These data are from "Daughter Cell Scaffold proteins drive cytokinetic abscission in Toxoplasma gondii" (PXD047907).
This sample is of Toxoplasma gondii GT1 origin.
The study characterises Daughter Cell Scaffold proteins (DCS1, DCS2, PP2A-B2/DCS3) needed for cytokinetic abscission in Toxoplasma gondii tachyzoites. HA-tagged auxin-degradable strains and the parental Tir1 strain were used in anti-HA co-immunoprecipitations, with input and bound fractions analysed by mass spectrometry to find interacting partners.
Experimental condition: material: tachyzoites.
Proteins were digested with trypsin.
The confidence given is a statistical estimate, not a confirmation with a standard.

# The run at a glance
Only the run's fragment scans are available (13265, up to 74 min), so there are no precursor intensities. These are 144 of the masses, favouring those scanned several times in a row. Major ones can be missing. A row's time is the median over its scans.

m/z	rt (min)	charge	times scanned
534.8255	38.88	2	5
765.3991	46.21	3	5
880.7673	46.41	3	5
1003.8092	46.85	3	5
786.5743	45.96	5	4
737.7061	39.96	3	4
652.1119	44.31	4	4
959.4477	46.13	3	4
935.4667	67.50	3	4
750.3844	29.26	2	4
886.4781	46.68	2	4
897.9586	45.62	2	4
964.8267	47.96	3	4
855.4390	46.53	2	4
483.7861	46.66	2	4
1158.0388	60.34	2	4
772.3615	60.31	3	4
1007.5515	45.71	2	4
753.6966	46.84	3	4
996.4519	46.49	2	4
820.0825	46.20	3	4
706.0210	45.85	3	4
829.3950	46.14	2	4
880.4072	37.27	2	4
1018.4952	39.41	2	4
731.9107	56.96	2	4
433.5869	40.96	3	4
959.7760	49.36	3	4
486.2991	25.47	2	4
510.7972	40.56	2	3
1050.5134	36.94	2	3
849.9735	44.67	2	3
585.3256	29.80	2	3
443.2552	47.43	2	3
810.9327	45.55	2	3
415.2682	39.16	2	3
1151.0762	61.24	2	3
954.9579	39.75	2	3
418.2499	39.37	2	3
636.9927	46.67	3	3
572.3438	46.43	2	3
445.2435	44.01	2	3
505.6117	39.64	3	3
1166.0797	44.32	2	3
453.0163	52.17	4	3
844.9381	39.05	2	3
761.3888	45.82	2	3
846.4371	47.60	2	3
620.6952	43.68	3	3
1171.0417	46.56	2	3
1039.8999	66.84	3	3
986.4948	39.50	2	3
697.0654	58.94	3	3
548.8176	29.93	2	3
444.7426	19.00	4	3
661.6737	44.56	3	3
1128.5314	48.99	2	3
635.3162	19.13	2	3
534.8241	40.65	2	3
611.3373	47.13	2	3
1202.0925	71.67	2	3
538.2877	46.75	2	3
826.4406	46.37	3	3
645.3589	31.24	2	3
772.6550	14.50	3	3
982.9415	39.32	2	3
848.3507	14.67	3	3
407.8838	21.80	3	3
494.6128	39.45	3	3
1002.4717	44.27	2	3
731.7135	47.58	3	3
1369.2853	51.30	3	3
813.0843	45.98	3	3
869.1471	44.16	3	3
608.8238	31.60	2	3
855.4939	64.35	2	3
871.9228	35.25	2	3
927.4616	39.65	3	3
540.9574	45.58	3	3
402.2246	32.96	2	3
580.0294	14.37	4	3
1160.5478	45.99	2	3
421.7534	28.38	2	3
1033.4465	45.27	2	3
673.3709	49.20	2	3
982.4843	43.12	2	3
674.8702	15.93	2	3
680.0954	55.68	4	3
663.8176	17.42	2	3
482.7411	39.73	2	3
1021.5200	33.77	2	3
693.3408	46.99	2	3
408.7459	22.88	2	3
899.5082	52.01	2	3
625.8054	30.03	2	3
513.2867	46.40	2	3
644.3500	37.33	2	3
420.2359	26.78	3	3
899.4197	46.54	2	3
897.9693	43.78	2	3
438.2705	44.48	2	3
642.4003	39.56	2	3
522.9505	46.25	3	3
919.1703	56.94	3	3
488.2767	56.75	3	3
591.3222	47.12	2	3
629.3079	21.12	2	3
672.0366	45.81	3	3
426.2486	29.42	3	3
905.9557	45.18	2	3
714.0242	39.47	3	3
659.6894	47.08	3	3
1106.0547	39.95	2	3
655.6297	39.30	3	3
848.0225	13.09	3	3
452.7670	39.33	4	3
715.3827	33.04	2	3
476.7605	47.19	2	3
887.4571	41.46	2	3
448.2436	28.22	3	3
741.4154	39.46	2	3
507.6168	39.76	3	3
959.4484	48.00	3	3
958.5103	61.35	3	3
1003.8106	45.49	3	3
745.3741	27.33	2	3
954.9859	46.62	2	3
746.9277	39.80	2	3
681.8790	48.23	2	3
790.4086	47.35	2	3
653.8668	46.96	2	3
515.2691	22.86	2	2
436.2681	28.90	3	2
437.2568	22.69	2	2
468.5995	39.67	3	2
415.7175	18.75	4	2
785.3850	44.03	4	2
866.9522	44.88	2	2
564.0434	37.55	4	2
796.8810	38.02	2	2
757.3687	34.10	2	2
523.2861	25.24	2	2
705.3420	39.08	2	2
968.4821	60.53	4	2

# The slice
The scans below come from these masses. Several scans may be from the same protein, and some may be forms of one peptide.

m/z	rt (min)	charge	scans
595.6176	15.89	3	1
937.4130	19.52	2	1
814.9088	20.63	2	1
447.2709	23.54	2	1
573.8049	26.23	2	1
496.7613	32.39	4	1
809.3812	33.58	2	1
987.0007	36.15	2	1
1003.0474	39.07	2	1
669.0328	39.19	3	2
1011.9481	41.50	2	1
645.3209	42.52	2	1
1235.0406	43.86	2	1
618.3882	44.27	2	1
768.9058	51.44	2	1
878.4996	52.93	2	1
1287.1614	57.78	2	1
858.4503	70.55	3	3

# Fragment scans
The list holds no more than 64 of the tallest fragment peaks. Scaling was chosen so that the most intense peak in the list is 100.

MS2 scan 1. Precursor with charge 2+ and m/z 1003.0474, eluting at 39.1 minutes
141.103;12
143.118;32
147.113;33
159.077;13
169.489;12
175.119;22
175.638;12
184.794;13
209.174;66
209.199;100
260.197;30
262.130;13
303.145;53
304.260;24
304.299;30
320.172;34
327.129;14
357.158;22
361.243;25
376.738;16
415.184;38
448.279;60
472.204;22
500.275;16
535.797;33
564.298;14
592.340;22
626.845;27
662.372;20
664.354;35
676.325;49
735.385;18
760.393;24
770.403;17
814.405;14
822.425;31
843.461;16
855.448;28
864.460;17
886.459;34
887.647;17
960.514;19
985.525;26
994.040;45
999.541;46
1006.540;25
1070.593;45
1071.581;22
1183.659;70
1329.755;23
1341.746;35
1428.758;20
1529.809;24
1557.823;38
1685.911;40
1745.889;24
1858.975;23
Top hit: YRPMQPILALSASESTIK (confident)
Ion assignments: 147.113 is y1 +K, 260.197 is y2 +I, 361.243 is y3 +T, 448.279 is y4 +S, 664.354 is y6 +SE, 735.385 is y7 +A, 822.425 is y8 +S, 1006.540 is y10 +AL, 1329.755 is y13 +PIL, 1685.911 is y16 +PMQ, 843.461 is y16(2+), 320.172 is b2 +YR, 676.325 is b5 +PMQ, 886.459 is b7 +PI, 999.541 is b8 +L, 1070.593 is b9 +A, 535.797 is b9(2+), 1183.659 is b10 +L, 592.340 is b10(2+), 1341.746 is b12 +SA, 1428.758 is b13 +S, 1557.823 is b14 +E, 1745.889 is b16 +ST, 1858.975 is b17 +I, 303.145 is b2-NH3, 626.845 is b11-H2O(2+), 662.372 is b12-H2O(2+), 770.403 is b14-H2O(2+), 814.405 is b15-NH3(2+), 864.460 is b16-H2O(2+), 1529.809 is a14, 994.040 is prec-H2O(2+), 159.077 is int. SA, 357.158 is int. PMQ

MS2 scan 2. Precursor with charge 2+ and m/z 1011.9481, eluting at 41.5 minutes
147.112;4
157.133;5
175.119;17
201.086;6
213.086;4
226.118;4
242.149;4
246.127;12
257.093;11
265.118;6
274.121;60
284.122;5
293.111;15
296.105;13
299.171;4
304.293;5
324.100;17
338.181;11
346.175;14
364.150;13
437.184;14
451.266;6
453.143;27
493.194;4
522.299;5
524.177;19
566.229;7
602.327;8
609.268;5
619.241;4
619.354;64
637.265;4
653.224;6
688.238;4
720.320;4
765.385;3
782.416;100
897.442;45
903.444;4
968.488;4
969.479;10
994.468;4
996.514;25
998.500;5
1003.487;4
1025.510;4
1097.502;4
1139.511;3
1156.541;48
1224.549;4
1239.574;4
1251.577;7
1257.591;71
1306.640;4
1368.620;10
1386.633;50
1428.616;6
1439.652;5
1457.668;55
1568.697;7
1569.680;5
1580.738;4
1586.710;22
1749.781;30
Top hit: IC[+57.0215]YEAETC[+57.0215]VDYPALYR (confident)
Ion assignments: 175.119 is y1 +R, 338.181 is y2 +Y, 451.266 is y3 +L, 522.299 is y4 +A, 619.354 is y5 +P, 782.416 is y6 +Y, 897.442 is y7 +D, 996.514 is y8 +V, 1156.541 is y9 +C[+57.0215], 1257.591 is y10 +T, 1386.633 is y11 +E, 1457.668 is y12 +A, 1586.710 is y13 +E, 1749.781 is y14 +Y, 274.121 is b2 +IC[+57.0215], 437.184 is b3 +Y, 566.229 is b4 +E, 637.265 is b5 +A, 602.327 is y5-NH3, 765.385 is y6-NH3, 1139.511 is y9-NH3, 1239.574 is y10-H2O, 1368.620 is y11-H2O, 1439.652 is y12-H2O, 1568.697 is y13-H2O, 1569.680 is y13-NH3, 246.127 is a2, 609.268 is a5, 201.086 is int. EA, 265.118 is int. YE-CO, 293.111 is int. YE, 296.105 is int. C[+57.0215]Y-CO, 324.100 is int. C[+57.0215]Y, 364.150 is int. YEA, 453.143 is int. C[+57.0215]YE, 493.194 is int. YEAE, 524.177 is int. C[+57.0215]YEA

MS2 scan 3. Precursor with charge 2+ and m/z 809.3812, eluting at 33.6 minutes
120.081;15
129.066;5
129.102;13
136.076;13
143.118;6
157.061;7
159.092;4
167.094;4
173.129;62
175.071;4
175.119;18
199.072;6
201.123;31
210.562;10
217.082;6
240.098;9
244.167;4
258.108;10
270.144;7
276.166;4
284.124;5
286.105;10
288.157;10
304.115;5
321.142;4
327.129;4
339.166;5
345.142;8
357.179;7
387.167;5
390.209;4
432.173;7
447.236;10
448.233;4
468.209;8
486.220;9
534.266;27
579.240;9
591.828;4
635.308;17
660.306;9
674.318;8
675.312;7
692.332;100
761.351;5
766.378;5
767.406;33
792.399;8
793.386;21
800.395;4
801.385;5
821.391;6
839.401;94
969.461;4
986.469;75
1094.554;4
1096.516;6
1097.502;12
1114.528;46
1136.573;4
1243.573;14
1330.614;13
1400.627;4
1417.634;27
Top hit: SISSEQFFGTSGNTR (confident)
Ion assignments: 175.119 is y1 +R, 276.166 is y2 +T, 390.209 is y3 +N, 447.236 is y4 +G, 534.266 is y5 +S, 635.308 is y6 +T, 692.332 is y7 +G, 839.401 is y8 +F, 986.469 is y9 +F, 1114.528 is y10 +Q, 1243.573 is y11 +E, 1330.614 is y12 +S, 1417.634 is y13 +S, 201.123 is b2 +SI, 288.157 is b3 +S, 674.318 is y7-H2O, 675.312 is y7-NH3, 821.391 is y8-H2O, 1096.516 is y10-H2O, 1097.502 is y10-NH3, 270.144 is b3-H2O, 357.179 is b4-H2O, 486.220 is b5-H2O, 761.351 is b7-H2O, 173.129 is a2, 157.061 is int. SS-H2O, 175.071 is int. SS, 199.072 is int. SE-H2O, 217.082 is int. SE, 240.098 is int. EQ-H2O, 258.108 is int. EQ, 286.105 is int. SSE-H2O, 304.115 is int. SSE, 327.129 is int. SEQ-H2O, 345.142 is int. SEQ, 432.173 is int. SSEQ, 120.081 is immonium F

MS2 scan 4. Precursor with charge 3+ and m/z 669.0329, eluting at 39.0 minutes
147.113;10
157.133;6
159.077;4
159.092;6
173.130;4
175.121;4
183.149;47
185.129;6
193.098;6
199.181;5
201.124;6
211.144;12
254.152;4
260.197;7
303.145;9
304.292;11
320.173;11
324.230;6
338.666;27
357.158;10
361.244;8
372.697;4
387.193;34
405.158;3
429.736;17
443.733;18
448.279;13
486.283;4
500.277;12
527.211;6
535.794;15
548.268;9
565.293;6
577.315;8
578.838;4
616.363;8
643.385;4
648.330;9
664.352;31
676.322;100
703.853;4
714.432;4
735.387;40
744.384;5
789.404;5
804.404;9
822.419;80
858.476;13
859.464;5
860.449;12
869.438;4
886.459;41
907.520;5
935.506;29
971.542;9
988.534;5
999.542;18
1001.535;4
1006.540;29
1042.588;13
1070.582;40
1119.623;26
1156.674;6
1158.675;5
Same neutral mass as scan 1, in a different charge state and at about the same time. Recurring here: that scan's y1, y2, y3, y4, y6, y7, y8 and y10.
Top hit: YRPMQPILALSASESTIK (confident)
Ion assignments: 147.113 is y1 +K, 260.197 is y2 +I, 361.244 is y3 +T, 448.279 is y4 +S, 577.315 is y5 +E, 664.352 is y6 +S, 735.387 is y7 +A, 822.419 is y8 +S, 935.506 is y9 +L, 1006.540 is y10 +A, 1119.623 is y11 +L, 320.173 is b2 +YR, 548.268 is b4 +PM, 676.322 is b5 +Q, 338.666 is b5(2+), 387.193 is b6(2+) +P, 886.459 is b7 +I, 443.733 is b7(2+), 999.542 is b8 +L, 500.277 is b8(2+), 1070.582 is b9 +A, 535.794 is b9(2+), 804.404 is y8-H2O, 988.534 is y10-H2O, 303.145 is b2-NH3, 869.438 is b7-NH3, 648.330 is a5, 971.542 is a8, 1042.588 is a9, 157.133 is int. LA-CO, 159.077 is int. SA, 173.130 is int. LS-CO, 183.149 is int. PI-CO, 185.129 is int. LA, 201.124 is int. LS, 211.144 is int. PI, 324.230 is int. PIL, 357.158 is int. PMQ, 405.158 is int. SEST

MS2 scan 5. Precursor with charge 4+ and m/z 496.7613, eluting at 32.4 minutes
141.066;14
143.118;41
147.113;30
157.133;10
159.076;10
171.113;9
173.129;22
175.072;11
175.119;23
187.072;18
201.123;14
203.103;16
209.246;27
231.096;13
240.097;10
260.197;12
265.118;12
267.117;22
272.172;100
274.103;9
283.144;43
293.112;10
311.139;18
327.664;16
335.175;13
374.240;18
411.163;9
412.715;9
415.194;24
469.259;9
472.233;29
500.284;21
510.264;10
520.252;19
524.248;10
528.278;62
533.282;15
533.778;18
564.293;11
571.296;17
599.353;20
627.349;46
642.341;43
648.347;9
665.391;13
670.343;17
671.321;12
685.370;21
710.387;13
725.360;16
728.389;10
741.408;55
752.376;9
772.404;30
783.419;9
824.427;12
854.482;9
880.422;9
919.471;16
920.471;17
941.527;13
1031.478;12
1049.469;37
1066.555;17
Top hit: ERELVTEGESIVAVHGMK (confident)
Ion assignments: 147.113 is y1 +K, 335.175 is y3 +GM, 472.233 is y4 +H, 571.296 is y5 +V, 642.341 is y6 +A, 741.408 is y7 +V, 854.482 is y8 +I, 941.527 is y9 +S, 564.293 is y11(2+) +GE, 415.194 is b3 +ERE, 528.278 is b4 +L, 627.349 is b5 +V, 728.389 is b6 +T, 919.471 is b17(2+), 670.343 is y13-H2O(2+), 510.264 is b4-H2O, 710.387 is b6-H2O, 500.284 is a4, 599.353 is a5, 274.103 is int. GES

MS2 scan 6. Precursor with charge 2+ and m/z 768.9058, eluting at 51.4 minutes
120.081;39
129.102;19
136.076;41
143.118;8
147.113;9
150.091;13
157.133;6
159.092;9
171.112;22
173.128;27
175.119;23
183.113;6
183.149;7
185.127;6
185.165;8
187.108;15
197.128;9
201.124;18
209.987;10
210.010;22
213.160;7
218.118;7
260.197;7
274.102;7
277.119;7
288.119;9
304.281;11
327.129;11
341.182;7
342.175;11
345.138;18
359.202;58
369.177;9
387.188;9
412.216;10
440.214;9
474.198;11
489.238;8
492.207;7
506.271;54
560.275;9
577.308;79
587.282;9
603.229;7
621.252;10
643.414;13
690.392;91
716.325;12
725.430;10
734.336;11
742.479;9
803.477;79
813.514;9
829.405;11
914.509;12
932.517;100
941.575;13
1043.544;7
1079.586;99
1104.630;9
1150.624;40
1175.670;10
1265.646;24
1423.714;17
Top hit: IGTDAFEILAFPSR (confident)
Ion assignments: 175.119 is y1 +R, 359.202 is y3 +PS, 506.271 is y4 +F, 577.308 is y5 +A, 690.392 is y6 +L, 803.477 is y7 +I, 932.517 is y8 +E, 1079.586 is y9 +F, 1150.624 is y10 +A, 1265.646 is y11 +D, 1423.714 is y13 +GT, 171.112 is b2 +IG, 387.188 is b4 +TD, 734.336 is b7 +AFE, 342.175 is y3-NH3, 914.509 is y8-H2O, 369.177 is b4-H2O, 440.214 is b5-H2O, 587.282 is b6-H2O, 716.325 is b7-H2O, 829.405 is b8-H2O, 143.118 is a2, 157.133 is int. LA-CO, 185.127 is int. LA, 274.102 is int. GTD, 277.119 is int. FE, 288.119 is int. TDA, 345.138 is int. GTDA, 120.081 is immonium F

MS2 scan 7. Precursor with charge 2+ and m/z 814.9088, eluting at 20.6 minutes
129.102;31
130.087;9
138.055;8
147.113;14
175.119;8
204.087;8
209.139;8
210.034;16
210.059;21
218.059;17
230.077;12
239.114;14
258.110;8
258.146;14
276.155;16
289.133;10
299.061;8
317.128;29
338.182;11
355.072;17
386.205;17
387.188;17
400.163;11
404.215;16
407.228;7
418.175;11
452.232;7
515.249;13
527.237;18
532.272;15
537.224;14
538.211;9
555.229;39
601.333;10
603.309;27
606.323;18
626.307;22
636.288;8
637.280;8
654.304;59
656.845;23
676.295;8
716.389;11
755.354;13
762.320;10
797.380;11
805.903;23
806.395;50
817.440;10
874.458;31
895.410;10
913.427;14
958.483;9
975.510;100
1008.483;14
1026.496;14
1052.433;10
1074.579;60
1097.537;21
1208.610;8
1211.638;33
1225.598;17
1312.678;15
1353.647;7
Top hit: C[+57.0215]GVTHVTGTLAQQEK (confident)
Ion assignments: 147.113 is y1 +K, 276.155 is y2 +E, 404.215 is y3 +Q, 532.272 is y4 +Q, 603.309 is y5 +A, 716.389 is y6 +L, 817.440 is y7 +T, 874.458 is y8 +G, 975.510 is y9 +T, 1074.579 is y10 +V, 1211.638 is y11 +H, 606.323 is y11(2+), 1312.678 is y12 +T, 656.845 is y12(2+), 218.059 is b2 +C[+57.0215]G, 317.128 is b3 +V, 418.175 is b4 +T, 555.229 is b5 +H, 654.304 is b6 +V, 755.354 is b7 +T, 913.427 is b9 +GT, 1026.496 is b10 +L, 1097.537 is b11 +A, 1225.598 is b12 +Q, 1353.647 is b13 +Q, 129.102 is y1-H2O, 130.087 is y1-NH3, 258.146 is y2-H2O, 386.205 is y3-H2O, 387.188 is y3-NH3, 515.249 is y4-NH3, 958.483 is y9-NH3, 400.163 is b4-H2O, 537.224 is b5-H2O, 636.288 is b6-H2O, 895.410 is b9-H2O, 1008.483 is b10-H2O, 289.133 is a3, 527.237 is a5, 626.307 is a6, 805.903 is prec-H2O(2+), 806.395 is prec-NH3(2+), 239.114 is int. TH, 258.110 is int. QE, 338.182 is int. VTH

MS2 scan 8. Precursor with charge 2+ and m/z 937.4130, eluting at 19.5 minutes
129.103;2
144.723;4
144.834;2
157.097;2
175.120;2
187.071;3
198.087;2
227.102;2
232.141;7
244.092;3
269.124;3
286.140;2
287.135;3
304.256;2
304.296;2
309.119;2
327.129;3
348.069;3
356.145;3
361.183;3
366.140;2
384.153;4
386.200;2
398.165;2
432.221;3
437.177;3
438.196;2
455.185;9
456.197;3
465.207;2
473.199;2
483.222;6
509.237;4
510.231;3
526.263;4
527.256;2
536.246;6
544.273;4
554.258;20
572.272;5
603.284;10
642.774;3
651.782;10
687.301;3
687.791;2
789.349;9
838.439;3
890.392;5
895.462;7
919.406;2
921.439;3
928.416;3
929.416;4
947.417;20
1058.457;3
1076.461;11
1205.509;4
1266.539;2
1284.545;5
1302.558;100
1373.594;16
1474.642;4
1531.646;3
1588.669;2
Top hit: VGEGGTAPEEGTGEGNAEGR (confident)
Ion assignments: 175.120 is y1 +R, 232.141 is y2 +G, 361.183 is y3 +E, 432.221 is y4 +A, 603.284 is y6 +GN, 789.349 is y8 +GE, 890.392 is y9 +T, 947.417 is y10 +G, 1076.461 is y11 +E, 1205.509 is y12 +E, 1302.558 is y13 +P, 651.782 is y13(2+), 1373.594 is y14 +A, 687.301 is y14(2+), 1474.642 is y15 +T, 157.097 is b2 +VG, 286.140 is b3 +E, 572.272 is b7, 929.416 is y10-H2O, 465.207 is y10-H2O(2+), 1058.457 is y11-H2O, 1284.545 is y13-H2O, 642.774 is y13-H2O(2+), 483.222 is b6-H2O, 554.258 is b7-H2O, 129.103 is a2, 544.273 is a7, 928.416 is prec-H2O(2+), 187.071 is int. GE, 227.102 is int. PE, 244.092 is int. GEG, 287.135 is int. GGTA, 356.145 is int. PEE

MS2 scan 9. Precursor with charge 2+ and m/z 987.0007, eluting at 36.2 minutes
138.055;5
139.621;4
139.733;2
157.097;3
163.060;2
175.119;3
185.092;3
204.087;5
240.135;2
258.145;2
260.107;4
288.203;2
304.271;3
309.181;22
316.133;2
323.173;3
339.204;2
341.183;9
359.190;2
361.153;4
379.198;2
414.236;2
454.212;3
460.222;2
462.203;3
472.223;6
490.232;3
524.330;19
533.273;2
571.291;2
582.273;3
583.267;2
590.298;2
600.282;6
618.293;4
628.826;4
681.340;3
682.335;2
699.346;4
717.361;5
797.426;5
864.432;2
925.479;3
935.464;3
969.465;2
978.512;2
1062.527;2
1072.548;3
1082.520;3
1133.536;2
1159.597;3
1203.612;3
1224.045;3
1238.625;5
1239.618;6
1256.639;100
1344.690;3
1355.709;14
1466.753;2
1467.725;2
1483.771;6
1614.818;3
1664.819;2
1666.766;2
Top hit: GVTTMQVPSFQGTDHVIR (confident)
Ion assignments: 175.119 is y1 +R, 288.203 is y2 +I, 524.330 is y4 +HV, 797.426 is y7 +GTD, 925.479 is y8 +Q, 1072.548 is y9 +F, 1159.597 is y10 +S, 1256.639 is y11 +P, 628.826 is y11(2+), 1355.709 is y12 +V, 1483.771 is y13 +Q, 1614.818 is y14 +M, 157.097 is b2 +GV, 258.145 is b3 +T, 359.190 is b4 +T, 490.232 is b5 +M, 618.293 is b6 +Q, 717.361 is b7 +V, 571.291 is y10-H2O(2+), 1238.625 is y11-H2O, 1239.618 is y11-NH3, 1466.753 is y13-NH3, 240.135 is b3-H2O, 341.183 is b4-H2O, 472.223 is b5-H2O, 600.282 is b6-H2O, 699.346 is b7-H2O, 590.298 is a6, 185.092 is int. PS, 260.107 is int. MQ, 361.153 is int. TMQ, 460.222 is int. TMQV, 462.203 is int. TTMQ

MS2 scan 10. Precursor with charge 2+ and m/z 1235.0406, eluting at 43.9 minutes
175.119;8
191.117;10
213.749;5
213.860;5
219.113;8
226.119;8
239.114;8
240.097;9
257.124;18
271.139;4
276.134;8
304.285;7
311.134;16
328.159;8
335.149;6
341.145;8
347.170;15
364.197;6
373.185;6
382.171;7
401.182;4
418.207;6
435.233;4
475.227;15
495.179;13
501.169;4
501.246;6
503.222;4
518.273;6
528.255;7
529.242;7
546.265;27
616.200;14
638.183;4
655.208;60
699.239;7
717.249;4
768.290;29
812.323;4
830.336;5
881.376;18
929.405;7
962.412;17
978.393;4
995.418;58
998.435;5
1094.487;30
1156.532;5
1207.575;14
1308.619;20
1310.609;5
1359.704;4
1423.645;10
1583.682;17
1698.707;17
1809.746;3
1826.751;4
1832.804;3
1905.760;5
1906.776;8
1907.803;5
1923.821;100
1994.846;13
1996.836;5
Top hit: AFQQAPQDC[+57.0215]DTLVNLIC[+57.0215]C[+57.0215]C[+57.0215]R (confident)
Ion assignments: 175.119 is y1 +R, 335.149 is y2 +C[+57.0215], 495.179 is y3 +C[+57.0215], 655.208 is y4 +C[+57.0215], 768.290 is y5 +I, 881.376 is y6 +L, 995.418 is y7 +N, 1094.487 is y8 +V, 1207.575 is y9 +L, 1308.619 is y10 +T, 1423.645 is y11 +D, 1583.682 is y12 +C[+57.0215], 1698.707 is y13 +D, 1826.751 is y14 +Q, 1923.821 is y15 +P, 962.412 is y15(2+), 1994.846 is y16 +A, 219.113 is b2 +AF, 347.170 is b3 +Q, 475.227 is b4 +Q, 546.265 is b5 +A, 638.183 is y4-NH3, 978.393 is y7-NH3, 1809.746 is y14-NH3, 1906.776 is y15-NH3, 528.255 is b5-H2O, 529.242 is b5-NH3, 191.117 is a2, 518.273 is a5, 226.119 is int. PQ, 257.124 is int. QQ, 276.134 is int. FQ, 328.159 is int. QQA, 341.145 is int. PQD, 501.246 is int. NLIC[+57.0215], 616.200 is int. PQDC[+57.0215]D, 717.249 is int. PQDC[+57.0215]DT

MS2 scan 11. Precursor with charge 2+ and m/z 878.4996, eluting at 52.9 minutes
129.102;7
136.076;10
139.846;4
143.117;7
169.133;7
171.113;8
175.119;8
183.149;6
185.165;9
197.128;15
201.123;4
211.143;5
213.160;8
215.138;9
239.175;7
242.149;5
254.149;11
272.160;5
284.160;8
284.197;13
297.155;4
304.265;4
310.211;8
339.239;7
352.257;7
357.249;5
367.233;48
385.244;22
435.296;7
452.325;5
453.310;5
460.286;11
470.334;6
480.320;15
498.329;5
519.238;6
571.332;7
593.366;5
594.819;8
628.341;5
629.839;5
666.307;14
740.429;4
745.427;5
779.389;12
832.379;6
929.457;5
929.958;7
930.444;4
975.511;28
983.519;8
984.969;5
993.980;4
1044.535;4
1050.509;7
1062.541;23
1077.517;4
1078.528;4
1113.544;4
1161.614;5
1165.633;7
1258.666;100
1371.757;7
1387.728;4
Top hit: GLLTLPVSPVLFQDEK (confident)
Ion assignments: 519.238 is y4, 666.307 is y5 +F, 779.389 is y6 +L, 975.511 is y8 +PV, 1062.541 is y9 +S, 1161.614 is y10 +V, 1258.666 is y11 +P, 629.839 is y11(2+), 1371.757 is y12 +L, 171.113 is b2 +GL, 284.197 is b3 +L, 385.244 is b4 +T, 498.329 is b5 +L, 129.102 is y1-H2O, 1044.535 is y9-H2O, 367.233 is b4-H2O, 480.320 is b5-H2O, 143.117 is a2, 357.249 is a4, 470.334 is a5, 169.133 is int. PV-CO, 183.149 is int. LP-CO, 185.165 is int. VL-CO, 197.128 is int. PV, 211.143 is int. LP, 213.160 is int. VL, 215.138 is int. LT, 284.160 is int. PVS, 310.211 is int. LPV, 593.366 is int. PVSPVL

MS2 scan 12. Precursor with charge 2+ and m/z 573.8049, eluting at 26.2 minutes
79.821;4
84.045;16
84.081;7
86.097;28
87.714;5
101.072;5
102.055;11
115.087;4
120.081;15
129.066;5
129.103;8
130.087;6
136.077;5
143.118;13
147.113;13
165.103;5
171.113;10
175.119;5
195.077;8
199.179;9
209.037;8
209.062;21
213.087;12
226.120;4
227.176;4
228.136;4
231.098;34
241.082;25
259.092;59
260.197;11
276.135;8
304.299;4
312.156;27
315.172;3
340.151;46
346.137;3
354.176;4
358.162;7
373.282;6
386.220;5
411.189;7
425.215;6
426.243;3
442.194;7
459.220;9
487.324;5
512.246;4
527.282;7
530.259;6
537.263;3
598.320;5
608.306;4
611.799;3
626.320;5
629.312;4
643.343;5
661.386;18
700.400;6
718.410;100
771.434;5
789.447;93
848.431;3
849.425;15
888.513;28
Top hit: EEVAGSSNLLK (confident)
Ion assignments: 147.113 is y1 +K, 260.197 is y2 +L, 373.282 is y3 +L, 487.324 is y4 +N, 661.386 is y6 +SS, 718.410 is y7 +G, 789.447 is y8 +A, 888.513 is y9 +V, 259.092 is b2 +EE, 358.162 is b3 +V, 129.103 is y1-H2O, 130.087 is y1-NH3, 700.400 is y7-H2O, 771.434 is y8-H2O, 386.220 is y8-H2O(2+), 241.082 is b2-H2O, 340.151 is b3-H2O, 411.189 is b4-H2O, 102.055 is a1, 231.098 is a2, 101.072 is int. AG-CO, 129.066 is int. AG, 143.118 is int. VA-CO, 171.113 is int. VA, 199.179 is int. LL-CO, 227.176 is int. LL, 228.136 is int. NL, 346.137 is int. GSSN, 84.045 is immonium E-H2O, 84.081 is immonium K-NH3, 86.097 is immonium L/I

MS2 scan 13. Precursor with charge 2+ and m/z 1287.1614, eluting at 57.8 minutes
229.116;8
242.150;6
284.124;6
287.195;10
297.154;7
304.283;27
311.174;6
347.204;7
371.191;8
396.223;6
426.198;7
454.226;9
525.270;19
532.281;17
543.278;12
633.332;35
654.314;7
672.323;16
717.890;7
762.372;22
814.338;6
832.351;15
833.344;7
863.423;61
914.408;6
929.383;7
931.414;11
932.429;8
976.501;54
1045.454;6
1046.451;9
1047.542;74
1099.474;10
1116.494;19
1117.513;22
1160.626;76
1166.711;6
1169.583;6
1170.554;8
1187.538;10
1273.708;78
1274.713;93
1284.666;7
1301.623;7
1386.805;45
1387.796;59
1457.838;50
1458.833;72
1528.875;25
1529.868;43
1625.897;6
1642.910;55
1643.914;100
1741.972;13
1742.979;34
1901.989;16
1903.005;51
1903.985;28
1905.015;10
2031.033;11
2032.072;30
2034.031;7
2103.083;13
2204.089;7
Top hit: AAVETAEC[+57.0215]VNAAIILALTETGQTAR (confident)
Ion assignments: 347.204 is y3 +TAR, 532.281 is y5 +GQ, 633.332 is y6 +T, 762.372 is y7 +E, 863.423 is y8 +T, 976.501 is y9 +L, 1047.542 is y10 +A, 1160.626 is y11 +L, 1273.708 is y12 +I, 1386.805 is y13 +I, 1457.838 is y14 +A, 1528.875 is y15 +A, 1642.910 is y16 +N, 1741.972 is y17 +V, 1901.989 is y18 +C[+57.0215], 2031.033 is y19 +E, 242.150 is b3 +AAV, 371.191 is b4 +E, 543.278 is b6 +TA, 672.323 is b7 +E, 832.351 is b8 +C[+57.0215], 931.414 is b9 +V, 1045.454 is b10 +N, 1116.494 is b11 +A, 1187.538 is b12 +A, 1625.897 is y16-NH3, 454.226 is b5-H2O, 525.270 is b6-H2O, 654.314 is b7-H2O, 814.338 is b8-H2O, 1099.474 is b11-NH3, 229.116 is int. VE, 1274.713 is y12 M+1, 1458.833 is y14 M+1, 1529.868 is y15 M+1, 1643.914 is y16 M+1

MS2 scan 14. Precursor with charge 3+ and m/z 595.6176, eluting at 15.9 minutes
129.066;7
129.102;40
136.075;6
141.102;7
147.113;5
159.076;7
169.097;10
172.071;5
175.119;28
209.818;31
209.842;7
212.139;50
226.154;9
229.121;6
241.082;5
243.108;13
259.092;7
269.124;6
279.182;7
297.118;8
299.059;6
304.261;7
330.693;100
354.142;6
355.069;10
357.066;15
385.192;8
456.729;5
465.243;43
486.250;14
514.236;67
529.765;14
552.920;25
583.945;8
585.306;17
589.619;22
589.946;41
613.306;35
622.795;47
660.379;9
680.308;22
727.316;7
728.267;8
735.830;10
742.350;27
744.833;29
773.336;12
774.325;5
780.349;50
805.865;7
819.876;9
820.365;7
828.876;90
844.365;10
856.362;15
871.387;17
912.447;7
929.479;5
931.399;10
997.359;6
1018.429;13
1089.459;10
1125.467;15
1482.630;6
Top hit: KPAEDGEEPGDTRLDR (confident)
Ion assignments: 175.119 is y1 +R, 660.379 is y5, 330.693 is y5(2+), 929.479 is y8 +PGD, 465.243 is y8(2+), 529.765 is y9(2+) +E, 622.795 is y11(2+) +GE, 680.308 is y12(2+) +D, 744.833 is y13(2+) +E, 780.349 is y14(2+) +A, 828.876 is y15(2+) +P, 552.920 is y15(3+), 226.154 is b2 +KP, 856.362 is b8, 1125.467 is b11 +PGD, 805.865 is b15(2+), 912.447 is y8-NH3, 456.729 is y8-NH3(2+), 735.830 is y13-H2O(2+), 819.876 is y15-H2O(2+), 820.365 is y15-NH3(2+), 279.182 is b3-H2O, 589.619 is prec-H2O(3+), 589.946 is prec-NH3(3+), 141.102 is int. PA-CO, 169.097 is int. PA, 241.082 is int. EE-H2O, 259.092 is int. EE

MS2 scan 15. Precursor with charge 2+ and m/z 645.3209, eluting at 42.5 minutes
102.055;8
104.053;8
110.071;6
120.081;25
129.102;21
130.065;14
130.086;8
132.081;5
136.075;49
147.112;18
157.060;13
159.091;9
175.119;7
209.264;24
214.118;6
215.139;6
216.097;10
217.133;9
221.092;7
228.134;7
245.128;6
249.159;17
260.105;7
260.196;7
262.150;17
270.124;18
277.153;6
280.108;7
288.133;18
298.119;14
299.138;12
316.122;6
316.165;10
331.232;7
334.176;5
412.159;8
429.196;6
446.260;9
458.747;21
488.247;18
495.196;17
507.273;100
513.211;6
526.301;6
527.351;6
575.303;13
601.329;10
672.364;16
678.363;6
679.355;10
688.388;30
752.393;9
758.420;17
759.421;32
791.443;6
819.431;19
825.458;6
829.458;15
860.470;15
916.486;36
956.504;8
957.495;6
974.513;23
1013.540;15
Top hit: EWNTALEDALK (confident)
Ion assignments: 147.112 is y1 +K, 260.196 is y2 +L, 331.232 is y3 +A, 446.260 is y4 +D, 575.303 is y5 +E, 688.388 is y6 +L, 759.421 is y7 +A, 860.470 is y8 +T, 974.513 is y9 +N, 129.102 is y1-H2O, 130.086 is y1-NH3, 956.504 is y9-H2O, 957.495 is y9-NH3, 298.119 is b2-H2O, 412.159 is b3-H2O, 513.211 is b4-H2O, 102.055 is a1, 288.133 is a2, 429.196 is int. ALED, 159.091 is immonium W

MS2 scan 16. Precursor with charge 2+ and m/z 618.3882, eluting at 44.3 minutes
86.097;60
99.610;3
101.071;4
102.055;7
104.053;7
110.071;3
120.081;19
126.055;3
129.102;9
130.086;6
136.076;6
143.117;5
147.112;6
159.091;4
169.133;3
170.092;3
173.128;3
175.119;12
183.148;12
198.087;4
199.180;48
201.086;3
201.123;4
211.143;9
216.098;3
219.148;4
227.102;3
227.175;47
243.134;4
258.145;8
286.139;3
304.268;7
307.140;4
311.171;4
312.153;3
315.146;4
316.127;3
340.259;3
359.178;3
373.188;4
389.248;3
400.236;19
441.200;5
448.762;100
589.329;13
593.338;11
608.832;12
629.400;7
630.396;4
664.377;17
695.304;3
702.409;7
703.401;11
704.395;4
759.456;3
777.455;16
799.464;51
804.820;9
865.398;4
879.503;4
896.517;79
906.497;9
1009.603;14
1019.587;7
Top hit: LILPPIAETLR (confident)
Ion assignments: 175.119 is y1 +R, 389.248 is y3 +TL, 589.329 is y5 +AE, 702.409 is y6 +I, 799.464 is y7 +P, 400.236 is y7(2+), 896.517 is y8 +P, 448.762 is y8(2+), 1009.603 is y9 +L, 227.175 is b2 +LI, 340.259 is b3 +L, 199.180 is a2, 183.148 is int. LP-CO, 201.086 is int. AE, 211.143 is int. LP, 86.097 is immonium L/I, 102.055 is immonium E

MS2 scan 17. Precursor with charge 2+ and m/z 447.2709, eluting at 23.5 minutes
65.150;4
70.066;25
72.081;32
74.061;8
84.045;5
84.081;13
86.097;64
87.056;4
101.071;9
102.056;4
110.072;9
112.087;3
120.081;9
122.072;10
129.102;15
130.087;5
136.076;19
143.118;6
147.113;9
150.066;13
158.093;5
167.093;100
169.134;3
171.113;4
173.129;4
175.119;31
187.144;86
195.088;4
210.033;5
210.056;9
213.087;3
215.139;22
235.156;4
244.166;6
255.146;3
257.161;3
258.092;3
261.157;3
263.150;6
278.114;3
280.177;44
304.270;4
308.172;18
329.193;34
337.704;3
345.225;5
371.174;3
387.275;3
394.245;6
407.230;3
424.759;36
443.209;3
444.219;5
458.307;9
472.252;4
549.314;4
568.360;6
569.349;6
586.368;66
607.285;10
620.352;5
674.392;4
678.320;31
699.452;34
Top hit: LGHAGLLGR (confident)
Ion assignments: 175.119 is y1 +R, 345.225 is y3 +LG, 458.307 is y4 +L, 586.368 is y6 +AG, 171.113 is b2 +LG, 308.172 is b3 +H, 549.314 is b6 +AGL, 158.093 is y1-NH3, 143.118 is a2, 280.177 is a3, 86.097 is immonium L/I, 110.072 is immonium H, 112.087 is immonium R-NH3

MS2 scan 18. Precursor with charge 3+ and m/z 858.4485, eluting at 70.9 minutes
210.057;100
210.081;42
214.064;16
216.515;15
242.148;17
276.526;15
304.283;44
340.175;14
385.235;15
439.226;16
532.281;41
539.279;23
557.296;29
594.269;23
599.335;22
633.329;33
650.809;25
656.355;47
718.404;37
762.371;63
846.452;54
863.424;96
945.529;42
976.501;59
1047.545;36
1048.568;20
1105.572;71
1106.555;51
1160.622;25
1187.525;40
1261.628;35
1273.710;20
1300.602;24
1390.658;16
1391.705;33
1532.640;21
The same neutral mass as scan 13, at another charge, but 13 min later. Recurring here: that scan's y5, y6, y7, y8, y9, y10, y11 and y12.
Top hit: AAVETAEC[+57.0215]VNAAIILALTETGQTAR (probable)
Ion assignments: 532.281 is y5, 633.329 is y6 +T, 762.371 is y7 +E, 863.424 is y8 +T, 976.501 is y9 +L, 1047.545 is y10 +A, 1160.622 is y11 +L, 1273.710 is y12 +I, 242.148 is b3 +AAV, 1187.525 is b12, 1300.602 is b13 +I

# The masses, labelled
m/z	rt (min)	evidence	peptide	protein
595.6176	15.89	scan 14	KPAEDGEEPGDTRLDR	Vacuolar sorting protein 9 (Vps9) domain-containing protein (S7V303)
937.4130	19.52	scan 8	VGEGGTAPEEGTGEGNAEGR	Vacuolar sorting protein 9 (Vps9) domain-containing protein (S7V303)
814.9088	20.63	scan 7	C[+57.0215]GVTHVTGTLAQQEK	Coatomer epsilon subunit protein (S7VTV8)
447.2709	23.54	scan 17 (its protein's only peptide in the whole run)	LGHAGLLGR	Uncharacterized protein (S7UUE5) (rests on one peptide)
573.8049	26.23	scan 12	EEVAGSSNLLK	Pyruvate kinase (A0A125YPV3)
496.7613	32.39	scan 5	ERELVTEGESIVAVHGMK	Pyruvate kinase (A0A125YPV3)
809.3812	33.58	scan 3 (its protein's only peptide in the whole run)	SISSEQFFGTSGNTR	Putative GTPase activating protein for adp ribosylation factor (S7V3B8) (rests on one peptide)
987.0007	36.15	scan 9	GVTTMQVPSFQGTDHVIR	Pyruvate kinase (A0A125YPV3)
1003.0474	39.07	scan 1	YRPMQPILALSASESTIK	Pyruvate kinase (A0A125YPV3)
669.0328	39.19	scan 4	YRPMQPILALSASESTIK	Pyruvate kinase (A0A125YPV3)
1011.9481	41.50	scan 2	IC[+57.0215]YEAETC[+57.0215]VDYPALYR	Pyruvate kinase (A0A125YPV3)
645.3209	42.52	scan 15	EWNTALEDALK	Coatomer epsilon subunit protein (S7VTV8)
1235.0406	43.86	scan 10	AFQQAPQDC[+57.0215]DTLVNLIC[+57.0215]C[+57.0215]C[+57.0215]R	Coatomer epsilon subunit protein (S7VTV8)
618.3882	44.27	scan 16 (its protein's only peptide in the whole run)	LILPPIAETLR	Cullin family protein (S7UL57) (rests on one peptide)
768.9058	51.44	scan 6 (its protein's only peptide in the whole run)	IGTDAFEILAFPSR	Glutathione peroxidase (A0A125YUY1) (rests on one peptide)
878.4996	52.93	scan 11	GLLTLPVSPVLFQDEK	Vacuolar sorting protein 9 (Vps9) domain-containing protein (S7V303)
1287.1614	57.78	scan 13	AAVETAEC[+57.0215]VNAAIILALTETGQTAR	Pyruvate kinase (A0A125YPV3)
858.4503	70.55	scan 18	AAVETAEC[+57.0215]VNAAIILALTETGQTAR	Pyruvate kinase (A0A125YPV3)

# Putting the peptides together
- Scans 1, 2, 4, 5, 9, 12, 13 and 18: 6 peptides of Pyruvate kinase (TGGT1_256760, A0A125YPV3). These scans cover residues 386-401, 420-444, 449-466, 473-490 and 498-526 of its 531 residues.
- Scans 7, 10 and 15: 3 peptides of Coatomer epsilon subunit protein (TGGT1_244390, S7VTV8). These scans cover residues 25-39 and 227-257 of its 309 residues.
- Scans 8, 11 and 14: 3 peptides of Vacuolar sorting protein 9 (Vps9) domain-containing protein (TGGT1_230140, S7V303). These scans cover residues 324-343, 408-423 and 767-782 of its 1326 residues.